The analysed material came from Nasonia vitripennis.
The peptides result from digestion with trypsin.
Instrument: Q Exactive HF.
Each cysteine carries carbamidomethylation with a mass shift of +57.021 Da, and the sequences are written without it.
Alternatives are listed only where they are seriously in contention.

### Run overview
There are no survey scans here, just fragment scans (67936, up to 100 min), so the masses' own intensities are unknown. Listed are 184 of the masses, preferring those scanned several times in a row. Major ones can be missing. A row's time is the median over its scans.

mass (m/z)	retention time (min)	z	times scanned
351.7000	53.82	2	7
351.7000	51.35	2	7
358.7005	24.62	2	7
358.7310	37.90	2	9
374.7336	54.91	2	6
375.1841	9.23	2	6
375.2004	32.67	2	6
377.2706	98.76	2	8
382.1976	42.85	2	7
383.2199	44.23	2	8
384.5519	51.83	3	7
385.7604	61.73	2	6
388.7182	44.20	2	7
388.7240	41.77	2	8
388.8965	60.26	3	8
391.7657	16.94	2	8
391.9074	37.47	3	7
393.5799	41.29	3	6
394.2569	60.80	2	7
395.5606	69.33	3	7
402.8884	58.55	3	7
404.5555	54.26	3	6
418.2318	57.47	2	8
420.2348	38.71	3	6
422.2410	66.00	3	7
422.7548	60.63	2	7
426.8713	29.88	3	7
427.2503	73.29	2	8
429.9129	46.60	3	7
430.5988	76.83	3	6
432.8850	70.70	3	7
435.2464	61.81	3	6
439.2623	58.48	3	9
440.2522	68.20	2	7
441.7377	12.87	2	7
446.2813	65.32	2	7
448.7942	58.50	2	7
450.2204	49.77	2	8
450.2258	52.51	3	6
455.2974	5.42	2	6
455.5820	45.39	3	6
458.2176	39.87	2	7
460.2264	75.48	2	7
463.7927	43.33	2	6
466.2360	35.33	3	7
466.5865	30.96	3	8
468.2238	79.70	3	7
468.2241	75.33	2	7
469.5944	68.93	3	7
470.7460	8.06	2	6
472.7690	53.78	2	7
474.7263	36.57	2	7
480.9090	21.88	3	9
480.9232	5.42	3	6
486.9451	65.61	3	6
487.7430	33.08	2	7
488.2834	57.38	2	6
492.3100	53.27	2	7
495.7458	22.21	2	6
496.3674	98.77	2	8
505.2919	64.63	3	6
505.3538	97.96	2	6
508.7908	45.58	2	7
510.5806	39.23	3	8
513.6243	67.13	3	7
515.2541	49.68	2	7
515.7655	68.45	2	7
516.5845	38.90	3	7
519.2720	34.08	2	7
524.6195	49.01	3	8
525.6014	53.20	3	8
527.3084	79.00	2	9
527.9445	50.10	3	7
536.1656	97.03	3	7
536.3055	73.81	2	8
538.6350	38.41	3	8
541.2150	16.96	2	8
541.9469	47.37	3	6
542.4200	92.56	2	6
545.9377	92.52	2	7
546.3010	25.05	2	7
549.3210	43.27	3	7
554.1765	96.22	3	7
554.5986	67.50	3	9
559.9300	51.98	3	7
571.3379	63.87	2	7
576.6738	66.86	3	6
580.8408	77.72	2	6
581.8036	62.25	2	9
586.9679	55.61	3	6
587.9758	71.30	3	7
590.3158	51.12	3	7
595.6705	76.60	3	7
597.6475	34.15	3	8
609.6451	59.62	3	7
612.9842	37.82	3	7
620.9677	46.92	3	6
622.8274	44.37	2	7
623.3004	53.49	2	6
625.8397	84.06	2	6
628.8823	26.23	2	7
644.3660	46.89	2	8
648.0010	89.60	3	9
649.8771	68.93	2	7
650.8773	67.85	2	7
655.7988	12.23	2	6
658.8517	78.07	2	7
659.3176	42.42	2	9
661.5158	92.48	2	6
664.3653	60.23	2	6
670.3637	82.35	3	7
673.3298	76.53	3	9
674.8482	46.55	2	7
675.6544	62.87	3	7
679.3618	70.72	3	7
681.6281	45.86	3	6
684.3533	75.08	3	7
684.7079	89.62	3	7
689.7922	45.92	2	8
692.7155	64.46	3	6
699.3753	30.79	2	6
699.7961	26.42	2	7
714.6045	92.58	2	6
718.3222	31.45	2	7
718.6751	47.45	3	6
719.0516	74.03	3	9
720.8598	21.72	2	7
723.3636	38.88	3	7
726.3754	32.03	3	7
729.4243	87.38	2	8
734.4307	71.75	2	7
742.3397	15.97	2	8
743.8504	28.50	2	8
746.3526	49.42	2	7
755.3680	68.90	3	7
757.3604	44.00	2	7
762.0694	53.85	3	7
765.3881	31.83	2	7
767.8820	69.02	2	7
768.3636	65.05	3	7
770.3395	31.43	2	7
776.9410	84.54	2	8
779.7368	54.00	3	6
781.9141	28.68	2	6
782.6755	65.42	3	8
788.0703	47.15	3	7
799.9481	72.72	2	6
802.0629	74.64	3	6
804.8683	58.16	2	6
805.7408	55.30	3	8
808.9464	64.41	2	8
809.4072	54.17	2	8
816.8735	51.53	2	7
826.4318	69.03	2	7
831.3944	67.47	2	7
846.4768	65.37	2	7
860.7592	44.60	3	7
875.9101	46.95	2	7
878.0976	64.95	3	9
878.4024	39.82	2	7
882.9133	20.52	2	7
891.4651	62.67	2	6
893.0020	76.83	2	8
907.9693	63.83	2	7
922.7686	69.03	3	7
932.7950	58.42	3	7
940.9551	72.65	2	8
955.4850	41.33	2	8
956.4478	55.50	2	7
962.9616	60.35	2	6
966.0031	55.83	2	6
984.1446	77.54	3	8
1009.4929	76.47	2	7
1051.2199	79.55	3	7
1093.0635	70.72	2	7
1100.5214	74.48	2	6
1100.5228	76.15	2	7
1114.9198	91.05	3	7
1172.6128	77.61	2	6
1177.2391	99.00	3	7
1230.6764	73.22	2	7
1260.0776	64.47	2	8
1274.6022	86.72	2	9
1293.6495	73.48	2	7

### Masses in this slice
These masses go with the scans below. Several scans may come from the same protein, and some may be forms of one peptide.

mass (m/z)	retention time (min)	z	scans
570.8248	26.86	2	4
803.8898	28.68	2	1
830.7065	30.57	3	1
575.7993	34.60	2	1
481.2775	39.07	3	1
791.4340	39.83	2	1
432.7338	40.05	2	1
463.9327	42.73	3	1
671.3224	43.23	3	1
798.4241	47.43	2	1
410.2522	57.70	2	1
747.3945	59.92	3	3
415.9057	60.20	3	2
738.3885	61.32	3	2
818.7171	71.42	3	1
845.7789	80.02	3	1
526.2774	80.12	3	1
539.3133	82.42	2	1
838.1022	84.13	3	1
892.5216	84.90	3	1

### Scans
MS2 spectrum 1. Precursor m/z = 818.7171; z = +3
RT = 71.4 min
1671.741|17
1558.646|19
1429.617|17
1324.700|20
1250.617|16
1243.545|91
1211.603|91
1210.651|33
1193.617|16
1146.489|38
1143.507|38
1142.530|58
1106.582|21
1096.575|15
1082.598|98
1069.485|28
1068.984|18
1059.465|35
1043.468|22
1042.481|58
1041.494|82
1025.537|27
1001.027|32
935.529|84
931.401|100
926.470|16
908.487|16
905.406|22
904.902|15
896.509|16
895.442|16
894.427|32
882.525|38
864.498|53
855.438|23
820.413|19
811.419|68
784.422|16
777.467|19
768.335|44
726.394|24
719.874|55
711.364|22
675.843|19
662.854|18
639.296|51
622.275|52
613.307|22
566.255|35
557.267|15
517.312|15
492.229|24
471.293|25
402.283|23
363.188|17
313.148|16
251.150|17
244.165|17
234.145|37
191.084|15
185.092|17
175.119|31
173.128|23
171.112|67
Fragment matches: b2 at 171.112; internal PS at 185.092; y2 at 234.145; internal IH at 251.150; internal PSQ at 313.148; y3 at 363.188; y4 at 492.229; y10(2+) at 622.275; y5 at 639.296; y6 at 768.335; b8 at 896.509; y15(2+) at 904.902; y15(2+) isotope at 905.406; y7 at 931.401; b9 at 1025.537; y8 at 1059.465; y18(2+) at 1068.984; y18(2+) isotope at 1069.485; b10 at 1096.575; y19(2+) at 1142.530; y9 at 1146.489; b11 at 1211.603; y10 at 1243.545; y12 at 1429.617; y13 at 1558.646; y14 at 1671.741
Proposed sequence: AVFSQIHLEADPSQYEFEESK (99%)
Protein: BPL/LPL catalytic domain-containing protein (A0A7M7G5Q3)

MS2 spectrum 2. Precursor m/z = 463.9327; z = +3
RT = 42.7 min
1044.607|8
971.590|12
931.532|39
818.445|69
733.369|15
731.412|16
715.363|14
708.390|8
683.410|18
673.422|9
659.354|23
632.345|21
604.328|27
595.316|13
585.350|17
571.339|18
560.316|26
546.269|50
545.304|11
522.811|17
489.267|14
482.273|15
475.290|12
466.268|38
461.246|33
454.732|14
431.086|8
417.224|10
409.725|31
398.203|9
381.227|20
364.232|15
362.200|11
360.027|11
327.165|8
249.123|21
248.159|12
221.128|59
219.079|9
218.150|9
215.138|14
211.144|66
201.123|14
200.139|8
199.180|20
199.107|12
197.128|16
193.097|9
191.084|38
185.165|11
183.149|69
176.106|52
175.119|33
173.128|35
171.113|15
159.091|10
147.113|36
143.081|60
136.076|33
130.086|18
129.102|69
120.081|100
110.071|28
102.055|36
Fragment matches: immonium F at 120.081; y1 at 175.119; a2 at 221.128; b2 at 249.123; y10(3+) at 381.227; y7(2+) at 409.725; y8(2+) at 466.268; y9(2+) at 522.811; y10(2+) at 571.339; y5 at 632.345; y6 at 731.412; y7 at 818.445; y8 at 931.532; y9 at 1044.607
Proposed sequence: FTPLISVNNTKR (99%)
Protein: BPL/LPL catalytic domain-containing protein (A0A7M7G5Q3)

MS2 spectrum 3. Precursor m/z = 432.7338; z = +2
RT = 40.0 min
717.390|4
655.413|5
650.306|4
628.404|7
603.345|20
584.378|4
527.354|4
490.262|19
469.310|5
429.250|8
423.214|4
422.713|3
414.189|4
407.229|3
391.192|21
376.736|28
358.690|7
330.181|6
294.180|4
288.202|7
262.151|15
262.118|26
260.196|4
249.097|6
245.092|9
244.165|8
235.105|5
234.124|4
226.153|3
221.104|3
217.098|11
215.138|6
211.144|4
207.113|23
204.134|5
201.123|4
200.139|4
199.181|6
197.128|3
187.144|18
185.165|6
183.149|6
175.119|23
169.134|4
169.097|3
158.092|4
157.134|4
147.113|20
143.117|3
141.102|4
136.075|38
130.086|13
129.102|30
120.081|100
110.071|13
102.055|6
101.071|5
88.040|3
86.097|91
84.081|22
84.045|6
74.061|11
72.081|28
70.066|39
Fragment matches: immonium V at 72.081; immonium E-H2O at 84.045; immonium L/I at 86.097; immonium E at 102.055; immonium F at 120.081; y1-NH3 at 158.092; y1 at 175.119; a2 at 234.124; b2-NH3 at 245.092; b2 at 262.118; y2 at 262.151; y3 at 391.192; y4 at 490.262; y5 at 603.345; y6 at 717.390
Proposed sequence: FNLVESR (99%)
Protein: BPL/LPL catalytic domain-containing protein (A0A7M7G5Q3)

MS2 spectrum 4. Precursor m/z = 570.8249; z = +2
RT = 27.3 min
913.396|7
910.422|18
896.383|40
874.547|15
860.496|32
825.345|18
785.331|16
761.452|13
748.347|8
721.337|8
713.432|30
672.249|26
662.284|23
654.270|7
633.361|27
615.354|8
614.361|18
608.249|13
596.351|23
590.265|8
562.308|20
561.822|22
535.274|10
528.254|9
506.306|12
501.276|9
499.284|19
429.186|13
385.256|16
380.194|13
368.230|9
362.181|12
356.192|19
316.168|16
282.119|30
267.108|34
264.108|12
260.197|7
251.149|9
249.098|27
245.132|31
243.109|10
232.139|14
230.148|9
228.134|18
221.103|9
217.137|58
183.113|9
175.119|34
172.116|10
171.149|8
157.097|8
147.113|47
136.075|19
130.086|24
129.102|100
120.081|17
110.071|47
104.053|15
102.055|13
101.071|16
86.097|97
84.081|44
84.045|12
Fragment matches: immonium E-H2O at 84.045; immonium K-NH3 at 84.081; immonium L/I at 86.097; a1 at 102.055; immonium H at 110.071; immonium F at 120.081; y1-H2O at 129.102; y1-NH3 at 130.086; y1 at 147.113; b2-H2O at 249.098; y2 at 260.197; b2 at 267.108; b3-H2O at 362.181; b3 at 380.194; y8(2+) at 506.306; precursor-H2O(2+) at 561.822; precursor-NH3(2+) at 562.308; y5-H2O at 615.354; y5 at 633.361; y6 at 761.452; y7 at 874.547
Proposed sequence: EHLKPEFIK (90%)
Protein: Uncharacterized protein (100114423, A0A7M6UDL5)
Likely also present: MLAYSNGGDGR [z=2] - y1 at 175.119; y2 at 232.139; b2 at 245.132; b3 at 316.168; y7 at 662.284; y8 at 825.345; y9 at 896.383

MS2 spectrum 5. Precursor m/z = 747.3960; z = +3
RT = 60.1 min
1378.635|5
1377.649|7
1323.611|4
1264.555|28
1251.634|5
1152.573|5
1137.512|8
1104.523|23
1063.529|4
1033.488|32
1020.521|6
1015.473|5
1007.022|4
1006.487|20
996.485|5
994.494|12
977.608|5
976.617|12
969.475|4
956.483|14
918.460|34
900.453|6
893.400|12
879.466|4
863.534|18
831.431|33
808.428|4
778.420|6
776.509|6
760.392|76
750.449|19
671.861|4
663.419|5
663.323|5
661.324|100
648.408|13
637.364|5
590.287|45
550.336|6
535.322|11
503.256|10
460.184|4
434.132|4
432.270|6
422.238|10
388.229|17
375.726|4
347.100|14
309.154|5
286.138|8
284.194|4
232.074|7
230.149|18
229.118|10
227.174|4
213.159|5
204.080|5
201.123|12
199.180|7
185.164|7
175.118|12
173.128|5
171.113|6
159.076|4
Fragment matches: internal SA at 159.076; internal AV at 171.113; a2 at 173.128; y1 at 175.118; internal IL-CO at 199.180; b2 at 201.123; internal CA-CO at 204.080; internal IL at 227.174; internal TK at 230.149; internal CA at 232.074; internal PPN at 309.154; internal CAD at 347.100; b7(2+) at 375.726; y3 at 388.229; internal PPNI at 422.238; b8(2+) at 432.270; internal CADS at 434.132; internal ICAD at 460.184; y4 at 503.256; internal PPNIL at 535.322; y5 at 590.287; b6 at 637.364; internal PPNILI at 648.408; y6 at 661.324; b7 at 750.449; y7 at 760.392; y8 at 831.431; b8 at 863.534; y9-H2O at 900.453; y9 at 918.460; y18(2+) at 956.483; b9 at 976.617; y10-H2O at 1015.473; y19(2+) at 1020.521; y10 at 1033.488; y11 at 1104.523; y12 at 1264.555; y13 at 1377.649
Proposed sequence: VTKPPNILICADSAVASDNVR (99%)
Protein: BPL/LPL catalytic domain-containing protein (A0A7M7G5Q3)

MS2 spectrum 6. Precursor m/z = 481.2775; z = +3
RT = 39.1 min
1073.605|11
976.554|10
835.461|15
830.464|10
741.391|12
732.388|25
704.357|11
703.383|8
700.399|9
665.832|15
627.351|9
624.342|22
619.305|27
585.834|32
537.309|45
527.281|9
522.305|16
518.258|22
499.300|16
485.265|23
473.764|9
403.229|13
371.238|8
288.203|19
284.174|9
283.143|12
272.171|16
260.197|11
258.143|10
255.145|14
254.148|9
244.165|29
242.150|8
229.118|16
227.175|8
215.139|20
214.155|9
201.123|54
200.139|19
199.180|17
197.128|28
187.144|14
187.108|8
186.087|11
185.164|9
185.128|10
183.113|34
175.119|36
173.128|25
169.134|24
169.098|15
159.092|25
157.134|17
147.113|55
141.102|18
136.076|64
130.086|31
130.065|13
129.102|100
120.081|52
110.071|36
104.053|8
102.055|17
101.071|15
Fragment matches: immonium H at 110.071; y1-H2O at 129.102; y1-NH3 at 130.086; y1 at 147.113; a2 at 173.128; b2-H2O at 183.113; b2 at 201.123; y2 at 244.165; b3-H2O at 254.148; y10(2+) at 537.309; y11(2+) at 585.834; y9 at 976.554; y10 at 1073.605
Proposed sequence: LSAPPPSHLANIPK (90%)
Protein: Bromo domain-containing protein (100116878, A0A7M7H5V9)

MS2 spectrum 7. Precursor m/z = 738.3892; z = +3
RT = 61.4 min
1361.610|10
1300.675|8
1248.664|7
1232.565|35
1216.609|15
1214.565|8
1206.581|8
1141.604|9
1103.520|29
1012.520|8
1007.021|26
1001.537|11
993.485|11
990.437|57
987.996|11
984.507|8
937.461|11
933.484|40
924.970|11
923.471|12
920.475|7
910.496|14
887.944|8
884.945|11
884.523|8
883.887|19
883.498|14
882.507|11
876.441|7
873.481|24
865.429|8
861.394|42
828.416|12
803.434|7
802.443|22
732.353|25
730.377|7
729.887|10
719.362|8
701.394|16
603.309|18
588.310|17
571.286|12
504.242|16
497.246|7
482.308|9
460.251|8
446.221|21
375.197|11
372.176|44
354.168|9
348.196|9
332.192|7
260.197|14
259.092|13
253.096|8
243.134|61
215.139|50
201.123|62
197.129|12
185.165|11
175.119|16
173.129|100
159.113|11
Fragment matches: a2 at 173.129; b2 at 201.123; y3 at 332.192; y4 at 460.251; y5 at 588.310; y6 at 701.394; y13(2+) at 719.362; y7 at 802.443; y15(2+) at 828.416; y8 at 873.481; y16-NH3(2+) at 876.441; y17-NH3(2+) at 924.970; y17(2+) at 933.484; y9-NH3 at 984.507; y9 at 1001.537; y18(2+) at 1007.021
Proposed sequence: TVFPLFAHNNAQATLQQNAK (99%)
Protein: BPL/LPL catalytic domain-containing protein (A0A7M7G5Q3)
Likely also present: IEELEEEVEAER [z=2] - y1 at 175.119; b2 at 243.134; b3 at 372.176; y3 at 375.197; y4 at 504.242; y5 at 603.309; y6 at 732.353; y7 at 861.394; y8 at 990.437; y9 at 1103.520; y10 at 1232.565; y11 at 1361.610

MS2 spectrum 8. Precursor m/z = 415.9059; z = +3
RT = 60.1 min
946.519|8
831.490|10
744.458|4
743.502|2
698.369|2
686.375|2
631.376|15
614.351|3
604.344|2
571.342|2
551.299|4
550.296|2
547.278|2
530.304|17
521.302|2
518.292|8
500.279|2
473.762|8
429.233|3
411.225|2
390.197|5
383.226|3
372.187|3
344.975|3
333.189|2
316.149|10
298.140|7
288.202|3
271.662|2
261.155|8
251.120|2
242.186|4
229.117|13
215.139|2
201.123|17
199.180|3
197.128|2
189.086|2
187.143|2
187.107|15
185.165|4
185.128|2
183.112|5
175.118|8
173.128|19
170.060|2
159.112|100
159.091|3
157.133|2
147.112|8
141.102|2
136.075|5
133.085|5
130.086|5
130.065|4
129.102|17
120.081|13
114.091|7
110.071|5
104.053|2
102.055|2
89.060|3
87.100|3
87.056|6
Fragment matches: immonium N at 87.056; immonium E at 102.055; y1-H2O at 129.102; y1-NH3 at 130.086; y1 at 147.112; a2 at 159.112; internal SI-CO at 173.128; internal SI-H2O at 183.112; b2 at 187.107; internal SI at 201.123; internal LD at 229.117; internal LK at 242.186; y2 at 261.155; internal LDS-H2O at 298.140; internal LDS at 316.149; y3-H2O at 372.187; y3 at 390.197; internal LDSI at 429.233; y8(2+) at 473.762; y4-H2O at 500.279; y4 at 518.292; y9-H2O(2+) at 521.302; y9(2+) at 530.304; b10(2+) at 550.296; y5-NH3 at 614.351; y5 at 631.376; y6 at 744.458; y7 at 831.490; y8 at 946.519
Proposed sequence: SVLDSILKENK (99%)
Protein: BPL/LPL catalytic domain-containing protein (A0A7M7G5Q3)

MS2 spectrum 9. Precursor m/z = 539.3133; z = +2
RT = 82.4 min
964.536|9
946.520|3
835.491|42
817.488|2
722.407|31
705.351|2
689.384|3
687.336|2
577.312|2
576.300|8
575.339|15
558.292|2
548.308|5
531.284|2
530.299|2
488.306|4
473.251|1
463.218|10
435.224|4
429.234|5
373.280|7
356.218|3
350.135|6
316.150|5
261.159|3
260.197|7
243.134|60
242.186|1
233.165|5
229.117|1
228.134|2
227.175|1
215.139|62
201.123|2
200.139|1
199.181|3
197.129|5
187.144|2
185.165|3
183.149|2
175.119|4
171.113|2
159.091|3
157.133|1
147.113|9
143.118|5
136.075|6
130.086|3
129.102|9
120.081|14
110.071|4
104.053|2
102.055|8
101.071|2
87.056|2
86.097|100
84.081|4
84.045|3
Fragment matches: immonium E-H2O at 84.045; immonium K-NH3 at 84.081; immonium L/I at 86.097; immonium E at 102.055; immonium F at 120.081; y1-H2O at 129.102; y1-NH3 at 130.086; y1 at 147.113; internal LL-CO at 199.181; internal DL-CO at 201.123; a2 at 215.139; internal LL at 227.175; internal DL at 229.117; internal IF-CO at 233.165; y2-H2O at 242.186; b2 at 243.134; y2 at 260.197; internal IF at 261.159; internal SDL at 316.150; internal FSD at 350.135; b3 at 356.218; y3 at 373.280; internal SDLL at 429.234; internal IFSD at 463.218; y4 at 488.306; y5 at 575.339; b6-H2O at 687.336; b6 at 705.351; y6 at 722.407; y7-H2O at 817.488; y7 at 835.491; y8-H2O at 946.520; y8 at 964.536
Proposed sequence: LEIFSDLLK (99%)
Protein: BPL/LPL catalytic domain-containing protein (A0A7M7G5Q3)

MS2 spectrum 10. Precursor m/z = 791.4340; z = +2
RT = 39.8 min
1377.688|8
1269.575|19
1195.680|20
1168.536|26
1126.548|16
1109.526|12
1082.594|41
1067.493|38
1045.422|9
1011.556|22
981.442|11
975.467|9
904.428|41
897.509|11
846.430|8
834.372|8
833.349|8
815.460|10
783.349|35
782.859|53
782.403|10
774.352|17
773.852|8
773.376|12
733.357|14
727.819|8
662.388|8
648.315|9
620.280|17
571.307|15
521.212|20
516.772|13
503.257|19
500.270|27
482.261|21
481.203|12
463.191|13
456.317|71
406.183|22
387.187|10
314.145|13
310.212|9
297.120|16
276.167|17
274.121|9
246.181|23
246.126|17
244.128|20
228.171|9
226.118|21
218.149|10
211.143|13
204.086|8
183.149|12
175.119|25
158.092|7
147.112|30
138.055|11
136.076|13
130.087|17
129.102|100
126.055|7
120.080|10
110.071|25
Fragment matches: y1-H2O at 129.102; y1-NH3 at 130.087; y1 at 147.112; y2-H2O at 228.171; y2 at 246.181; internal PIV at 310.212; b3 at 387.187; y4 at 456.317; b4-H2O at 482.261; b4 at 500.270; b5 at 571.307; y12(2+) at 662.388; y8 at 897.509; y9 at 1011.556; y10 at 1082.594; b10-NH3 at 1109.526; b10 at 1126.548; y11 at 1195.680
Proposed sequence: (ac)-TDKLANNQAQPIVK (99%)
Protein: non-specific serine/threonine protein kinase (100120450, A0A7M7ISQ6)
Likely also present: QGQTTYNGLVDCAR [z=2] - y1 at 175.119; b3 at 314.145; y3 at 406.183; y4 at 521.212; y5 at 620.280; y8 at 904.428; y9 at 1067.493; y10 at 1168.536

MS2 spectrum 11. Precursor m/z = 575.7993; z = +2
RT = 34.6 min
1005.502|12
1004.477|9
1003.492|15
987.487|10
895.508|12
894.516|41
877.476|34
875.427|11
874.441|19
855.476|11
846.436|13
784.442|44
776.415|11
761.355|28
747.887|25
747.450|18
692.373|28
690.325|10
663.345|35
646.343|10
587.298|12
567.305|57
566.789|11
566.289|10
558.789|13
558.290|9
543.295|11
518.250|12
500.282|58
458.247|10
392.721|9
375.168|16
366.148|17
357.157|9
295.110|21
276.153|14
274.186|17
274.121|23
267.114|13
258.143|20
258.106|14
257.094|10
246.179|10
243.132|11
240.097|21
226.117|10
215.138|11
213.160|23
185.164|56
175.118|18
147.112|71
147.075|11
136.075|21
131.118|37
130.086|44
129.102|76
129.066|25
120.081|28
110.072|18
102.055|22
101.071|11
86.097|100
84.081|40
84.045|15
Fragment matches: immonium Q-NH3 at 84.045; immonium K-NH3 at 84.081; immonium L/I at 86.097; immonium Q at 101.071; y1-H2O at 129.102; y1-NH3 at 130.086; immonium Y at 136.075; y1 at 147.112; y2-NH3 at 258.143; b2 at 274.121; b3-H2O at 357.157; b3 at 375.168; y4 at 500.282; precursor-H2O(2+) at 566.789; y5 at 663.345; y7 at 877.476; b8 at 1004.477
Proposed sequence: LCTIYPQQK (99%)
Protein: BPL/LPL catalytic domain-containing protein (A0A7M7G5Q3)

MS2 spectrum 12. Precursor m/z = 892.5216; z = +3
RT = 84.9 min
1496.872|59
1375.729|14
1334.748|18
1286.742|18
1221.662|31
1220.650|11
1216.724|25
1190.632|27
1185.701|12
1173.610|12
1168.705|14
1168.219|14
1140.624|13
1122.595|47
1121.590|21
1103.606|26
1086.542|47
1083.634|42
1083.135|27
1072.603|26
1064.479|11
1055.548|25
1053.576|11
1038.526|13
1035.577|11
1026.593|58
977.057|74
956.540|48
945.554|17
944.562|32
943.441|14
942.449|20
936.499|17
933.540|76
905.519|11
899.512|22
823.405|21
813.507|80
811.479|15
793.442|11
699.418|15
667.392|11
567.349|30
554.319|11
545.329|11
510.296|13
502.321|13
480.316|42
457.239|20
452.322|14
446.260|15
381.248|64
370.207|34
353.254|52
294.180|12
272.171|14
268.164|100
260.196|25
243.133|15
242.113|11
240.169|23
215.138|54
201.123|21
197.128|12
Fragment matches: a2 at 215.138; internal SPG at 242.113; b2 at 243.133; y2 at 260.196; internal IPG at 268.164; internal PGSK at 370.207; internal IPGL at 381.248; internal PGLIV at 480.316; y4 at 502.321; b5 at 510.296; internal PTILE at 554.319; internal PGLIVS at 567.349; y6-NH3 at 699.418; y23(3+) at 811.479; y7 at 813.507; y17(2+) at 933.540; y8 at 944.562; b10-H2O at 945.554; y18(2+) at 977.057; y19(2+) at 1026.593; y9 at 1072.603; y20(2+) at 1083.135; y20(2+) isotope at 1083.634; y10 at 1185.701; y23(2+) at 1216.724; y11 at 1286.742; y13 at 1496.872
Proposed sequence: EIPGLIVSPGSKPITLQMPTILEIK via the M+1 peak (98%)
Protein: BPL/LPL catalytic domain-containing protein (A0A7M7G5Q3)

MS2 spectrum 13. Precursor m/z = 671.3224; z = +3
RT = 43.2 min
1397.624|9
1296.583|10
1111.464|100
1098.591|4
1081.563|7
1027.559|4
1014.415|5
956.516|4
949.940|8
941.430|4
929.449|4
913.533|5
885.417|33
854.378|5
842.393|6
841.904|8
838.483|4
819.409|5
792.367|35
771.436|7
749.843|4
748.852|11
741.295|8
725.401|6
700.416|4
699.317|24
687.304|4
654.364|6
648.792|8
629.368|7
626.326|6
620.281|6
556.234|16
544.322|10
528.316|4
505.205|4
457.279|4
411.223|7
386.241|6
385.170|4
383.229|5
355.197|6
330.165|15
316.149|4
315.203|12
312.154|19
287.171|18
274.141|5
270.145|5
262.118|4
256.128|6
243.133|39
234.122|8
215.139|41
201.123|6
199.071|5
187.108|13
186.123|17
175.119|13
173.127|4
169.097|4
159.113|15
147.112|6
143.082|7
Fragment matches: internal SV-CO at 159.113; internal SV-H2O at 169.097; internal VT-CO at 173.127; y1 at 175.119; internal GK at 186.123; internal SV at 187.108; internal VT at 201.123; a2 at 215.139; b2 at 243.133; internal SVS-H2O at 256.128; internal SVS at 274.141; internal TGK at 287.171; b3-H2O at 312.154; internal ESV at 316.149; b3 at 330.165; internal VTGK at 386.241; b4-H2O at 411.223; y8(2+) at 556.234; y9(2+) at 620.281; y10(2+) at 648.792; y11(2+) at 699.317; y5 at 741.295; y12(2+) at 748.852; y13(2+) at 792.367; y14(2+) at 841.904; y6 at 854.378; y15(2+) at 885.417; y16-NH3(2+) at 941.430; y16(2+) at 949.940; y7 at 1014.415; y8 at 1111.464; y10 at 1296.583; y11 at 1397.624
Proposed sequence: IESVSVTGKPCICNYER (99%)
Protein: BPL/LPL catalytic domain-containing protein (A0A7M7G5Q3)

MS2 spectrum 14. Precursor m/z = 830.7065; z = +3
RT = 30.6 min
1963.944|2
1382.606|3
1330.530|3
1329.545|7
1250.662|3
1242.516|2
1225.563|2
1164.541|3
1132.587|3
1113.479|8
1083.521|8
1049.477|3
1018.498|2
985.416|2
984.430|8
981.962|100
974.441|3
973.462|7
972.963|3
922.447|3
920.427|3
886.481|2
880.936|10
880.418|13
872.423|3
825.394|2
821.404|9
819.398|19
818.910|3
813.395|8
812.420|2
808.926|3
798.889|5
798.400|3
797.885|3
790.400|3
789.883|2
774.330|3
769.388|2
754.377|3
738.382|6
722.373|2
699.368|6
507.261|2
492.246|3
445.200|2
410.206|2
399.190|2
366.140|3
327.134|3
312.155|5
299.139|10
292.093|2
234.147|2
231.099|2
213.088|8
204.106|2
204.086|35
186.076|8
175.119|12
Fragment matches: nothing assigned
Proposed sequence: unknown

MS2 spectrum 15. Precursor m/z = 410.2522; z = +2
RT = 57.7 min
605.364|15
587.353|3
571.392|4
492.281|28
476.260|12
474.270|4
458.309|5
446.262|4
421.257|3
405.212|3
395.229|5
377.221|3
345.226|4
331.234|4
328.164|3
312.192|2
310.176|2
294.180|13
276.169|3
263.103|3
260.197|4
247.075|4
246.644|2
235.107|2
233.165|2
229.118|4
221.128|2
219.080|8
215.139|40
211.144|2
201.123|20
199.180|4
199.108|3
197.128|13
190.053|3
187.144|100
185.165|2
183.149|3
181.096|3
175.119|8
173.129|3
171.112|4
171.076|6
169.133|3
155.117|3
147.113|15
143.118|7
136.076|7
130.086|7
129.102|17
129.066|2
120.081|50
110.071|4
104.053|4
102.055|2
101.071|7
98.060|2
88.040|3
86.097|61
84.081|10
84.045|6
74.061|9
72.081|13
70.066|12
Fragment matches: immonium P at 70.066; a1 at 74.061; immonium K-NH3 at 84.081; immonium L/I at 86.097; immonium F at 120.081; y1-H2O at 129.102; y1-NH3 at 130.086; y1 at 147.113; internal PT-CO at 171.112; internal PT-H2O at 181.096; internal LP-CO at 183.149; a2 at 187.144; b2-H2O at 197.128; internal PT at 199.108; internal LP at 211.144; b2 at 215.139; y4(2+) at 246.644; y2-H2O at 276.169; y2 at 294.180; internal LPT at 312.192; y3-H2O at 377.221; y3 at 395.229; y4-H2O at 474.270; y4 at 492.281; y5-H2O at 587.353; y5 at 605.364
Proposed sequence: TLLPTFK (99%)
Protein: BPL/LPL catalytic domain-containing protein (A0A7M7G5Q3)

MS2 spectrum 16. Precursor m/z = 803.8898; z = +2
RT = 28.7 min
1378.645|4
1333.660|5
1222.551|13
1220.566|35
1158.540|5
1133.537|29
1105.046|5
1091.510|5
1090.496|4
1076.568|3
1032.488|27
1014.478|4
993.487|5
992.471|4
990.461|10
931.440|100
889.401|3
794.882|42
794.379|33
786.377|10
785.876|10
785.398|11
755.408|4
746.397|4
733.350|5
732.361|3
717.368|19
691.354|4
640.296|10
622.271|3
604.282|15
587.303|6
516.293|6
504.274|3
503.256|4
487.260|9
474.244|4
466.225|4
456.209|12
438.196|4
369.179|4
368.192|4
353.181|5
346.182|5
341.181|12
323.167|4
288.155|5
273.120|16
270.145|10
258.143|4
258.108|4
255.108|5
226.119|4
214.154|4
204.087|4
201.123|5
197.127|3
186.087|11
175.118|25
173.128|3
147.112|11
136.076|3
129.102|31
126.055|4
Fragment matches: internal SL-CO at 173.128; y1 at 175.118; b2 at 186.087; internal SL at 201.123; b3-H2O at 255.108; internal GSL at 258.143; internal SLS-H2O at 270.145; b3 at 273.120; internal SLS at 288.155; y3 at 346.182; b4-H2O at 368.192; b4-NH3 at 369.179; b5-NH3 at 456.209; y8(2+) at 466.225; y4 at 474.244; precursor-H2O(2+) at 794.379; precursor-H2O(2+) isotope at 794.882; y8 at 931.440; y9-H2O at 1014.478; y9 at 1032.488; y10 at 1133.537; y11 at 1220.566; y12 at 1333.660
Proposed sequence: QGSLSTTPTQMQGNR via the M+1 peak (99%)
Protein: non-specific serine/threonine protein kinase (100120450, A0A7M7ISQ6)

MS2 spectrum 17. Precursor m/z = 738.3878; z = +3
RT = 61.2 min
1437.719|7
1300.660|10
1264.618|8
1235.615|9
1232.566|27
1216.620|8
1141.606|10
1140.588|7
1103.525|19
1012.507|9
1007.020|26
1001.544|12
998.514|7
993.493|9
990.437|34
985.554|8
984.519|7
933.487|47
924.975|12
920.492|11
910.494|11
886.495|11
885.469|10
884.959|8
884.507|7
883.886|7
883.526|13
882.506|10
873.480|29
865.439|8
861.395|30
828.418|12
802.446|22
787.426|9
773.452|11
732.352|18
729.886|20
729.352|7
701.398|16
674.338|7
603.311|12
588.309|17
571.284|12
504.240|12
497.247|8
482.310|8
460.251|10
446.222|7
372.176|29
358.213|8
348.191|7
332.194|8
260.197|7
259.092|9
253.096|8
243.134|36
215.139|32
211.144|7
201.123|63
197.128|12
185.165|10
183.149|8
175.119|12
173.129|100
The same precursor as scan 7 and at about the same time. The peaks in common include that scan's y5, y6, y7, y8, y9, y15(2+), y17(2+) and y18(2+).
Fragment matches: a2 at 173.129; internal PL-CO at 183.149; internal TL-H2O at 197.128; b2 at 201.123; internal PL at 211.144; internal TL at 215.139; y3 at 332.194; b3 at 348.191; internal FPL at 358.213; y4 at 460.251; y5 at 588.309; y6 at 701.398; y7 at 802.446; y15(2+) at 828.418; y8 at 873.480; y16(2+) at 884.959; y17-NH3(2+) at 924.975; y17(2+) at 933.487; y9-NH3 at 984.519; b18(2+) at 998.514; y9 at 1001.544; y18(2+) at 1007.020; y12 at 1300.660; y13 at 1437.719
Proposed sequence: TVFPLFAHNNAQATLQQNAK (99%)
Protein: BPL/LPL catalytic domain-containing protein (A0A7M7G5Q3)
Likely also present: IEELEEEVEAER [z=2] - y1 at 175.119; b2 at 243.134; b3 at 372.176; y4 at 504.240; y5 at 603.311; y6 at 732.352; y7 at 861.395; y8 at 990.437; y9 at 1103.525; y10 at 1232.566

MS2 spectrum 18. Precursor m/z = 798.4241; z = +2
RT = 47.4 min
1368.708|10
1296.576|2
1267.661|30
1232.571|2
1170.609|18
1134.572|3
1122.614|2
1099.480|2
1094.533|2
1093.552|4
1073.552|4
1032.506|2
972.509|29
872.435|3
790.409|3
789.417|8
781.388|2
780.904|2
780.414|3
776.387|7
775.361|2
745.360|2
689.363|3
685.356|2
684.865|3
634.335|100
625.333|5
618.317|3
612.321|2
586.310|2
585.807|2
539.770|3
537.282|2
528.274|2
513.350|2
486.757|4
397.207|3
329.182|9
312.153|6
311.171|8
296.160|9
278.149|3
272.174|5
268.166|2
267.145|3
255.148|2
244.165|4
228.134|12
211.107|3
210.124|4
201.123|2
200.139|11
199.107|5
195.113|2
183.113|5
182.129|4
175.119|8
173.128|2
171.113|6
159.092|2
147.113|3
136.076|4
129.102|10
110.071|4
Fragment matches: internal TP-CO at 171.113; internal VT-CO at 173.128; y1 at 175.119; internal VT-H2O at 183.113; internal PP at 195.113; internal TP at 199.107; a2 at 200.139; internal VT at 201.123; b2-H2O at 210.124; b2-NH3 at 211.107; b2 at 228.134; internal TPP-H2O at 278.149; internal TPP at 296.160; b3-H2O at 311.171; b3-NH3 at 312.153; b3 at 329.182; internal TPPT at 397.207; y9(2+) at 486.757; y10-H2O(2+) at 528.274; y10(2+) at 537.282; y11(2+) at 585.807; y11(2+) isotope at 586.310; y5 at 618.317; y12-H2O(2+) at 625.333; y12(2+) at 634.335; y6 at 689.363; y7 at 776.387; precursor-H2O(2+) at 789.417; y9 at 972.509; y10 at 1073.552; y11 at 1170.609; y12 at 1267.661; y13 at 1368.708
Proposed sequence: QVTPPTPVSATINDR (99%)
Protein: BPL/LPL catalytic domain-containing protein (A0A7M7G5Q3)

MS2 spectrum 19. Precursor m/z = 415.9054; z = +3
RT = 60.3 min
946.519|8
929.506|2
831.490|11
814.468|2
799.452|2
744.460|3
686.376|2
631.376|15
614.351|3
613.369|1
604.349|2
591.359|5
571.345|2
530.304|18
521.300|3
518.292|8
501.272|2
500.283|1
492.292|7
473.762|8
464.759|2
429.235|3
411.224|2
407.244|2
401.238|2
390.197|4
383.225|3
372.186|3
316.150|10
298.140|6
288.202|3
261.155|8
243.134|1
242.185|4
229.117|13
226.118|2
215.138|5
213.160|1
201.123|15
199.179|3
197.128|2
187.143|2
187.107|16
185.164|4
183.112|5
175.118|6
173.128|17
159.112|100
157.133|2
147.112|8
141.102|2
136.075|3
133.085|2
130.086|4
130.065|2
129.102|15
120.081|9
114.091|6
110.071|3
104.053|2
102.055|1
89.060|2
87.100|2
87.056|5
Same precursor as scan 8 and at about the same time. The peaks in common include that scan's y3, y4, y5, y6, y7, y8, y8(2+) and y9(2+).
Fragment matches: immonium N at 87.056; immonium E at 102.055; y1-H2O at 129.102; y1-NH3 at 130.086; y1 at 147.112; a2 at 159.112; internal SI-CO at 173.128; internal SI-H2O at 183.112; internal VL-CO at 185.164; b2 at 187.107; internal SI at 201.123; internal VL at 213.160; internal LD at 229.117; internal LK at 242.185; y2 at 261.155; internal LDS-H2O at 298.140; internal LDS at 316.150; y3-H2O at 372.186; y3 at 390.197; y7-H2O(2+) at 407.244; internal LDSI at 429.235; y8-H2O(2+) at 464.759; y8(2+) at 473.762; y4-H2O at 500.283; y4 at 518.292; y9-H2O(2+) at 521.300; y9(2+) at 530.304; y5-H2O at 613.369; y5-NH3 at 614.351; y5 at 631.376; y6 at 744.460; y7-NH3 at 814.468; y7 at 831.490; y8 at 946.519
Proposed sequence: SVLDSILKENK (99%)
Protein: BPL/LPL catalytic domain-containing protein (A0A7M7G5Q3)

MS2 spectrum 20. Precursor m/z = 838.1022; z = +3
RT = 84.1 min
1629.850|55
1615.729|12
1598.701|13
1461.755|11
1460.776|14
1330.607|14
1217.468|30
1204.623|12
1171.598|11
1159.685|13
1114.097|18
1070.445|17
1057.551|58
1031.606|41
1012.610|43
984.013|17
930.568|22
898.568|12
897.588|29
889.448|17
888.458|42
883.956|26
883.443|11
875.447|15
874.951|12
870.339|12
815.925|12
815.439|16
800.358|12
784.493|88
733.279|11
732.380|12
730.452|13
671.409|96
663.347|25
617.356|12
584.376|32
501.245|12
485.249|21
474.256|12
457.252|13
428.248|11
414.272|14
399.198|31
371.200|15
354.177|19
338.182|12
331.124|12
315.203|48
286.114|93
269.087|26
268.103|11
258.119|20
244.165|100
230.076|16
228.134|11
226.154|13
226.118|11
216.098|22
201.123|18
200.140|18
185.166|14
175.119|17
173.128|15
Fragment matches: internal TV-CO at 173.128; internal NI-CO at 200.140; internal TV at 201.123; y2-H2O at 226.154; internal NI at 228.134; y2 at 244.165; a3 at 258.119; b3-H2O at 268.103; b3-NH3 at 269.087; b3 at 286.114; y3 at 315.203; internal TVH at 338.182; b4 at 399.198; y4 at 414.272; internal FTVH at 485.249; y6 at 584.376; y7 at 671.409; y8 at 784.493; y16(2+) at 815.439; y17-H2O(2+) at 874.951; y17-NH3(2+) at 875.447; b8 at 883.443; y17(2+) at 883.956; y9 at 897.588; y19(2+) at 984.013; y10 at 1012.610; y20(2+) at 1057.551; y21(2+) at 1114.097; y11 at 1159.685; b15-NH3 at 1598.701; b15 at 1615.729; y16 at 1629.850
Proposed sequence: NGNIFTVHPDGNSFDILSGLVAPK (99%)
Protein: BPL/LPL catalytic domain-containing protein (A0A7M7G5Q3)

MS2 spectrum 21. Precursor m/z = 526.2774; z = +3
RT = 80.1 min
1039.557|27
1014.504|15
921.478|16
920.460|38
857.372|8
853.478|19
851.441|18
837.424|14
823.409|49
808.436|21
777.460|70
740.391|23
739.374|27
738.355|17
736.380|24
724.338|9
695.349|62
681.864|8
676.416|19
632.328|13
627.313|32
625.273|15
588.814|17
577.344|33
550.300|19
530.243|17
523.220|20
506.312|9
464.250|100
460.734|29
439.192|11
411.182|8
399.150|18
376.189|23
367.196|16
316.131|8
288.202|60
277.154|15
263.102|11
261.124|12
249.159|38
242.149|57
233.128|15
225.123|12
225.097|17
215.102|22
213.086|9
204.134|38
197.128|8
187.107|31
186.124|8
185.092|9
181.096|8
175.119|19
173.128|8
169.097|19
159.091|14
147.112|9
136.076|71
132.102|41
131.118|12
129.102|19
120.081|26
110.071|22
Fragment matches: immonium H at 110.071; y1-H2O at 129.102; immonium Y at 136.076; y1 at 147.112; immonium W at 159.091; y2-H2O at 186.124; a2 at 187.107; y2 at 204.134; b2 at 215.102; y3 at 367.196; internal DVSH at 439.192; y4 at 464.250; y9(2+) at 588.814; y5 at 627.313; y10(2+) at 632.328; y11(2+) at 681.864; b6 at 724.338; y12(2+) at 739.374; y6 at 740.391; b7 at 837.424; y7 at 853.478; y8 at 1039.557
Proposed sequence: VDVSHWLLYPYGK (99%)
Protein: BPL/LPL catalytic domain-containing protein (A0A7M7G5Q3)
Likely also present: MPSWFDLR [z=2] - y1 at 175.119; y2 at 288.202; b3 at 316.131; y4 at 550.300; y5 at 736.380; y6 at 823.409; y7 at 920.460

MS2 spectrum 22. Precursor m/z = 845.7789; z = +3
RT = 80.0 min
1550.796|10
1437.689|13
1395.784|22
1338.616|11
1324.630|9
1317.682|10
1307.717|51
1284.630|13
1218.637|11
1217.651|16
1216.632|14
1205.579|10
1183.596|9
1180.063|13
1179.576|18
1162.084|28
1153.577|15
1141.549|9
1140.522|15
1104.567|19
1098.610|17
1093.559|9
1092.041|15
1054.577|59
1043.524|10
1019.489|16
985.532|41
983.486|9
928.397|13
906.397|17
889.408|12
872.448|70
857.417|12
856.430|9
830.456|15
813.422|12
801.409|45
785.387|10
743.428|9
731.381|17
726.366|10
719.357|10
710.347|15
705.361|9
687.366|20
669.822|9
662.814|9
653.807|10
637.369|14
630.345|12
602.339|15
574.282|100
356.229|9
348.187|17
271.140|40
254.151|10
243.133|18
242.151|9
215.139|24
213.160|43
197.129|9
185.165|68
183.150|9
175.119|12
Fragment matches: a2 at 185.165; b2 at 213.160; y4 at 348.187; y6 at 574.282; b12-H2O(2+) at 653.807; b12(2+) at 662.814; y7 at 687.366; b13-H2O(2+) at 710.347; b13(2+) at 719.357; y8 at 801.409; y9 at 872.448; y10 at 985.532; y11 at 1098.610; b10 at 1140.522; y22-NH3(2+) at 1153.577; y22(2+) at 1162.084; y23(2+) at 1218.637; b12 at 1324.630; y14 at 1395.784; b13 at 1437.689; b14 at 1550.796
Proposed sequence: VLGSEETWHTPSILLANLPESGGK (90%)
Protein: BPL/LPL catalytic domain-containing protein (A0A7M7G5Q3)
Likely also present: GVNLPGVPVDLPAVSEK [z=2] - b3 at 271.140; y6 at 630.345; b7 at 637.369; y7 at 743.428; y10 at 1054.577; y13 at 1307.717

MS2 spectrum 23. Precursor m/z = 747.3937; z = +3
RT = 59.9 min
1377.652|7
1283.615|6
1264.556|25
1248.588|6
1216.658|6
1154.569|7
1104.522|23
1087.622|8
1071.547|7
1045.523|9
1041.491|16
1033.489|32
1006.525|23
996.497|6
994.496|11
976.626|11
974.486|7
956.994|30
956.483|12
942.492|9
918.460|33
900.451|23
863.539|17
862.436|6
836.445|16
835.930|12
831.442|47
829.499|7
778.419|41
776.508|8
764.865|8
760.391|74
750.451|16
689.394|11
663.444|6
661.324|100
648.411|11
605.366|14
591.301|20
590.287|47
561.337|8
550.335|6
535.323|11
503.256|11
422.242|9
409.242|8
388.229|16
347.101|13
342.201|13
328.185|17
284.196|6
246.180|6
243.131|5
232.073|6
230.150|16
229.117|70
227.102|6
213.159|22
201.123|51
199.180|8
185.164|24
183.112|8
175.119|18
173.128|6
The same precursor as scan 5 and at about the same time. Recurring here: that scan's y6, y7, y9, y10, y11, y12, y13 and y18(2+).
Fragment matches: a2 at 173.128; y1 at 175.119; b2-H2O at 183.112; b2 at 201.123; internal TK at 230.150; internal CA at 232.073; internal CAD at 347.101; y3 at 388.229; b4-NH3 at 409.242; internal PPNI at 422.242; y4 at 503.256; internal PPNIL at 535.323; y5 at 590.287; y6 at 661.324; b7 at 750.451; y7 at 760.391; b8 at 863.539; y9-H2O at 900.451; y9 at 918.460; y18(2+) at 956.483; b9 at 976.626; y10 at 1033.489; y11 at 1104.522; y12 at 1264.556; y13 at 1377.652
Proposed sequence: VTKPPNILICADSAVASDNVR (99%)
Protein: BPL/LPL catalytic domain-containing protein (A0A7M7G5Q3)

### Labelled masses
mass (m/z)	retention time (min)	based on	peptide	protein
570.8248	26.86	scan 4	EHLKPEFIK	Uncharacterized protein (A0A7M6UDL5)
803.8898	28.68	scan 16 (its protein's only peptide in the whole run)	QGSLSTTPTQMQGNR via the M+1 peak	non-specific serine/threonine protein kinase (A0A7M7ISQ6) (rests on one peptide)
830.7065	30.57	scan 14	unlabelled	-
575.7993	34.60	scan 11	LCTIYPQQK	BPL/LPL catalytic domain-containing protein (A0A7M7G5Q3)
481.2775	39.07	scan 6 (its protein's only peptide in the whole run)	LSAPPPSHLANIPK	Bromo domain-containing protein (A0A7M7H5V9) (rests on one peptide)
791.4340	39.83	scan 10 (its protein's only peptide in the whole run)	(ac)-TDKLANNQAQPIVK	non-specific serine/threonine protein kinase (A0A7M7ISQ6) (rests on one peptide)
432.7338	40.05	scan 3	FNLVESR	BPL/LPL catalytic domain-containing protein (A0A7M7G5Q3)
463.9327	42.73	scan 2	FTPLISVNNTKR	BPL/LPL catalytic domain-containing protein (A0A7M7G5Q3)
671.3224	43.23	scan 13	IESVSVTGKPCICNYER	BPL/LPL catalytic domain-containing protein (A0A7M7G5Q3)
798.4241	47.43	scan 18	QVTPPTPVSATINDR	BPL/LPL catalytic domain-containing protein (A0A7M7G5Q3)
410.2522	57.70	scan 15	TLLPTFK	BPL/LPL catalytic domain-containing protein (A0A7M7G5Q3)
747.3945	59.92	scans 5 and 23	VTKPPNILICADSAVASDNVR	BPL/LPL catalytic domain-containing protein (A0A7M7G5Q3)
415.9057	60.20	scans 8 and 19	SVLDSILKENK	BPL/LPL catalytic domain-containing protein (A0A7M7G5Q3)
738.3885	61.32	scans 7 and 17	TVFPLFAHNNAQATLQQNAK	BPL/LPL catalytic domain-containing protein (A0A7M7G5Q3)
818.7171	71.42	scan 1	AVFSQIHLEADPSQYEFEESK	BPL/LPL catalytic domain-containing protein (A0A7M7G5Q3)
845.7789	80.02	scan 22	VLGSEETWHTPSILLANLPESGGK	BPL/LPL catalytic domain-containing protein (A0A7M7G5Q3)
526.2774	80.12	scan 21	VDVSHWLLYPYGK	BPL/LPL catalytic domain-containing protein (A0A7M7G5Q3)
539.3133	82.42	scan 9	LEIFSDLLK	BPL/LPL catalytic domain-containing protein (A0A7M7G5Q3)
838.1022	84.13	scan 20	NGNIFTVHPDGNSFDILSGLVAPK	BPL/LPL catalytic domain-containing protein (A0A7M7G5Q3)
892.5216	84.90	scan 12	EIPGLIVSPGSKPITLQMPTILEIK via the M+1 peak	BPL/LPL catalytic domain-containing protein (A0A7M7G5Q3)

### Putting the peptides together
- Scans 1, 2, 3, 5, 7, 8, 9, 11, 12, 13, 15, 17, 18, 19, 20, 21, 22 and 23: 15 peptides of BPL/LPL catalytic domain-containing protein (A0A7M7G5Q3). These scans cover residues 96-137, 209-232, 268-292, 367-378, 412-443, 500-506, 553-567, 578-622, 634-642 and 971-994 of its 995 residues.
- Scans 10 and 16: 2 peptides of non-specific serine/threonine protein kinase (100120450, A0A7M7ISQ6). These scans cover residues 2-15 and 388-402 of its 521 residues.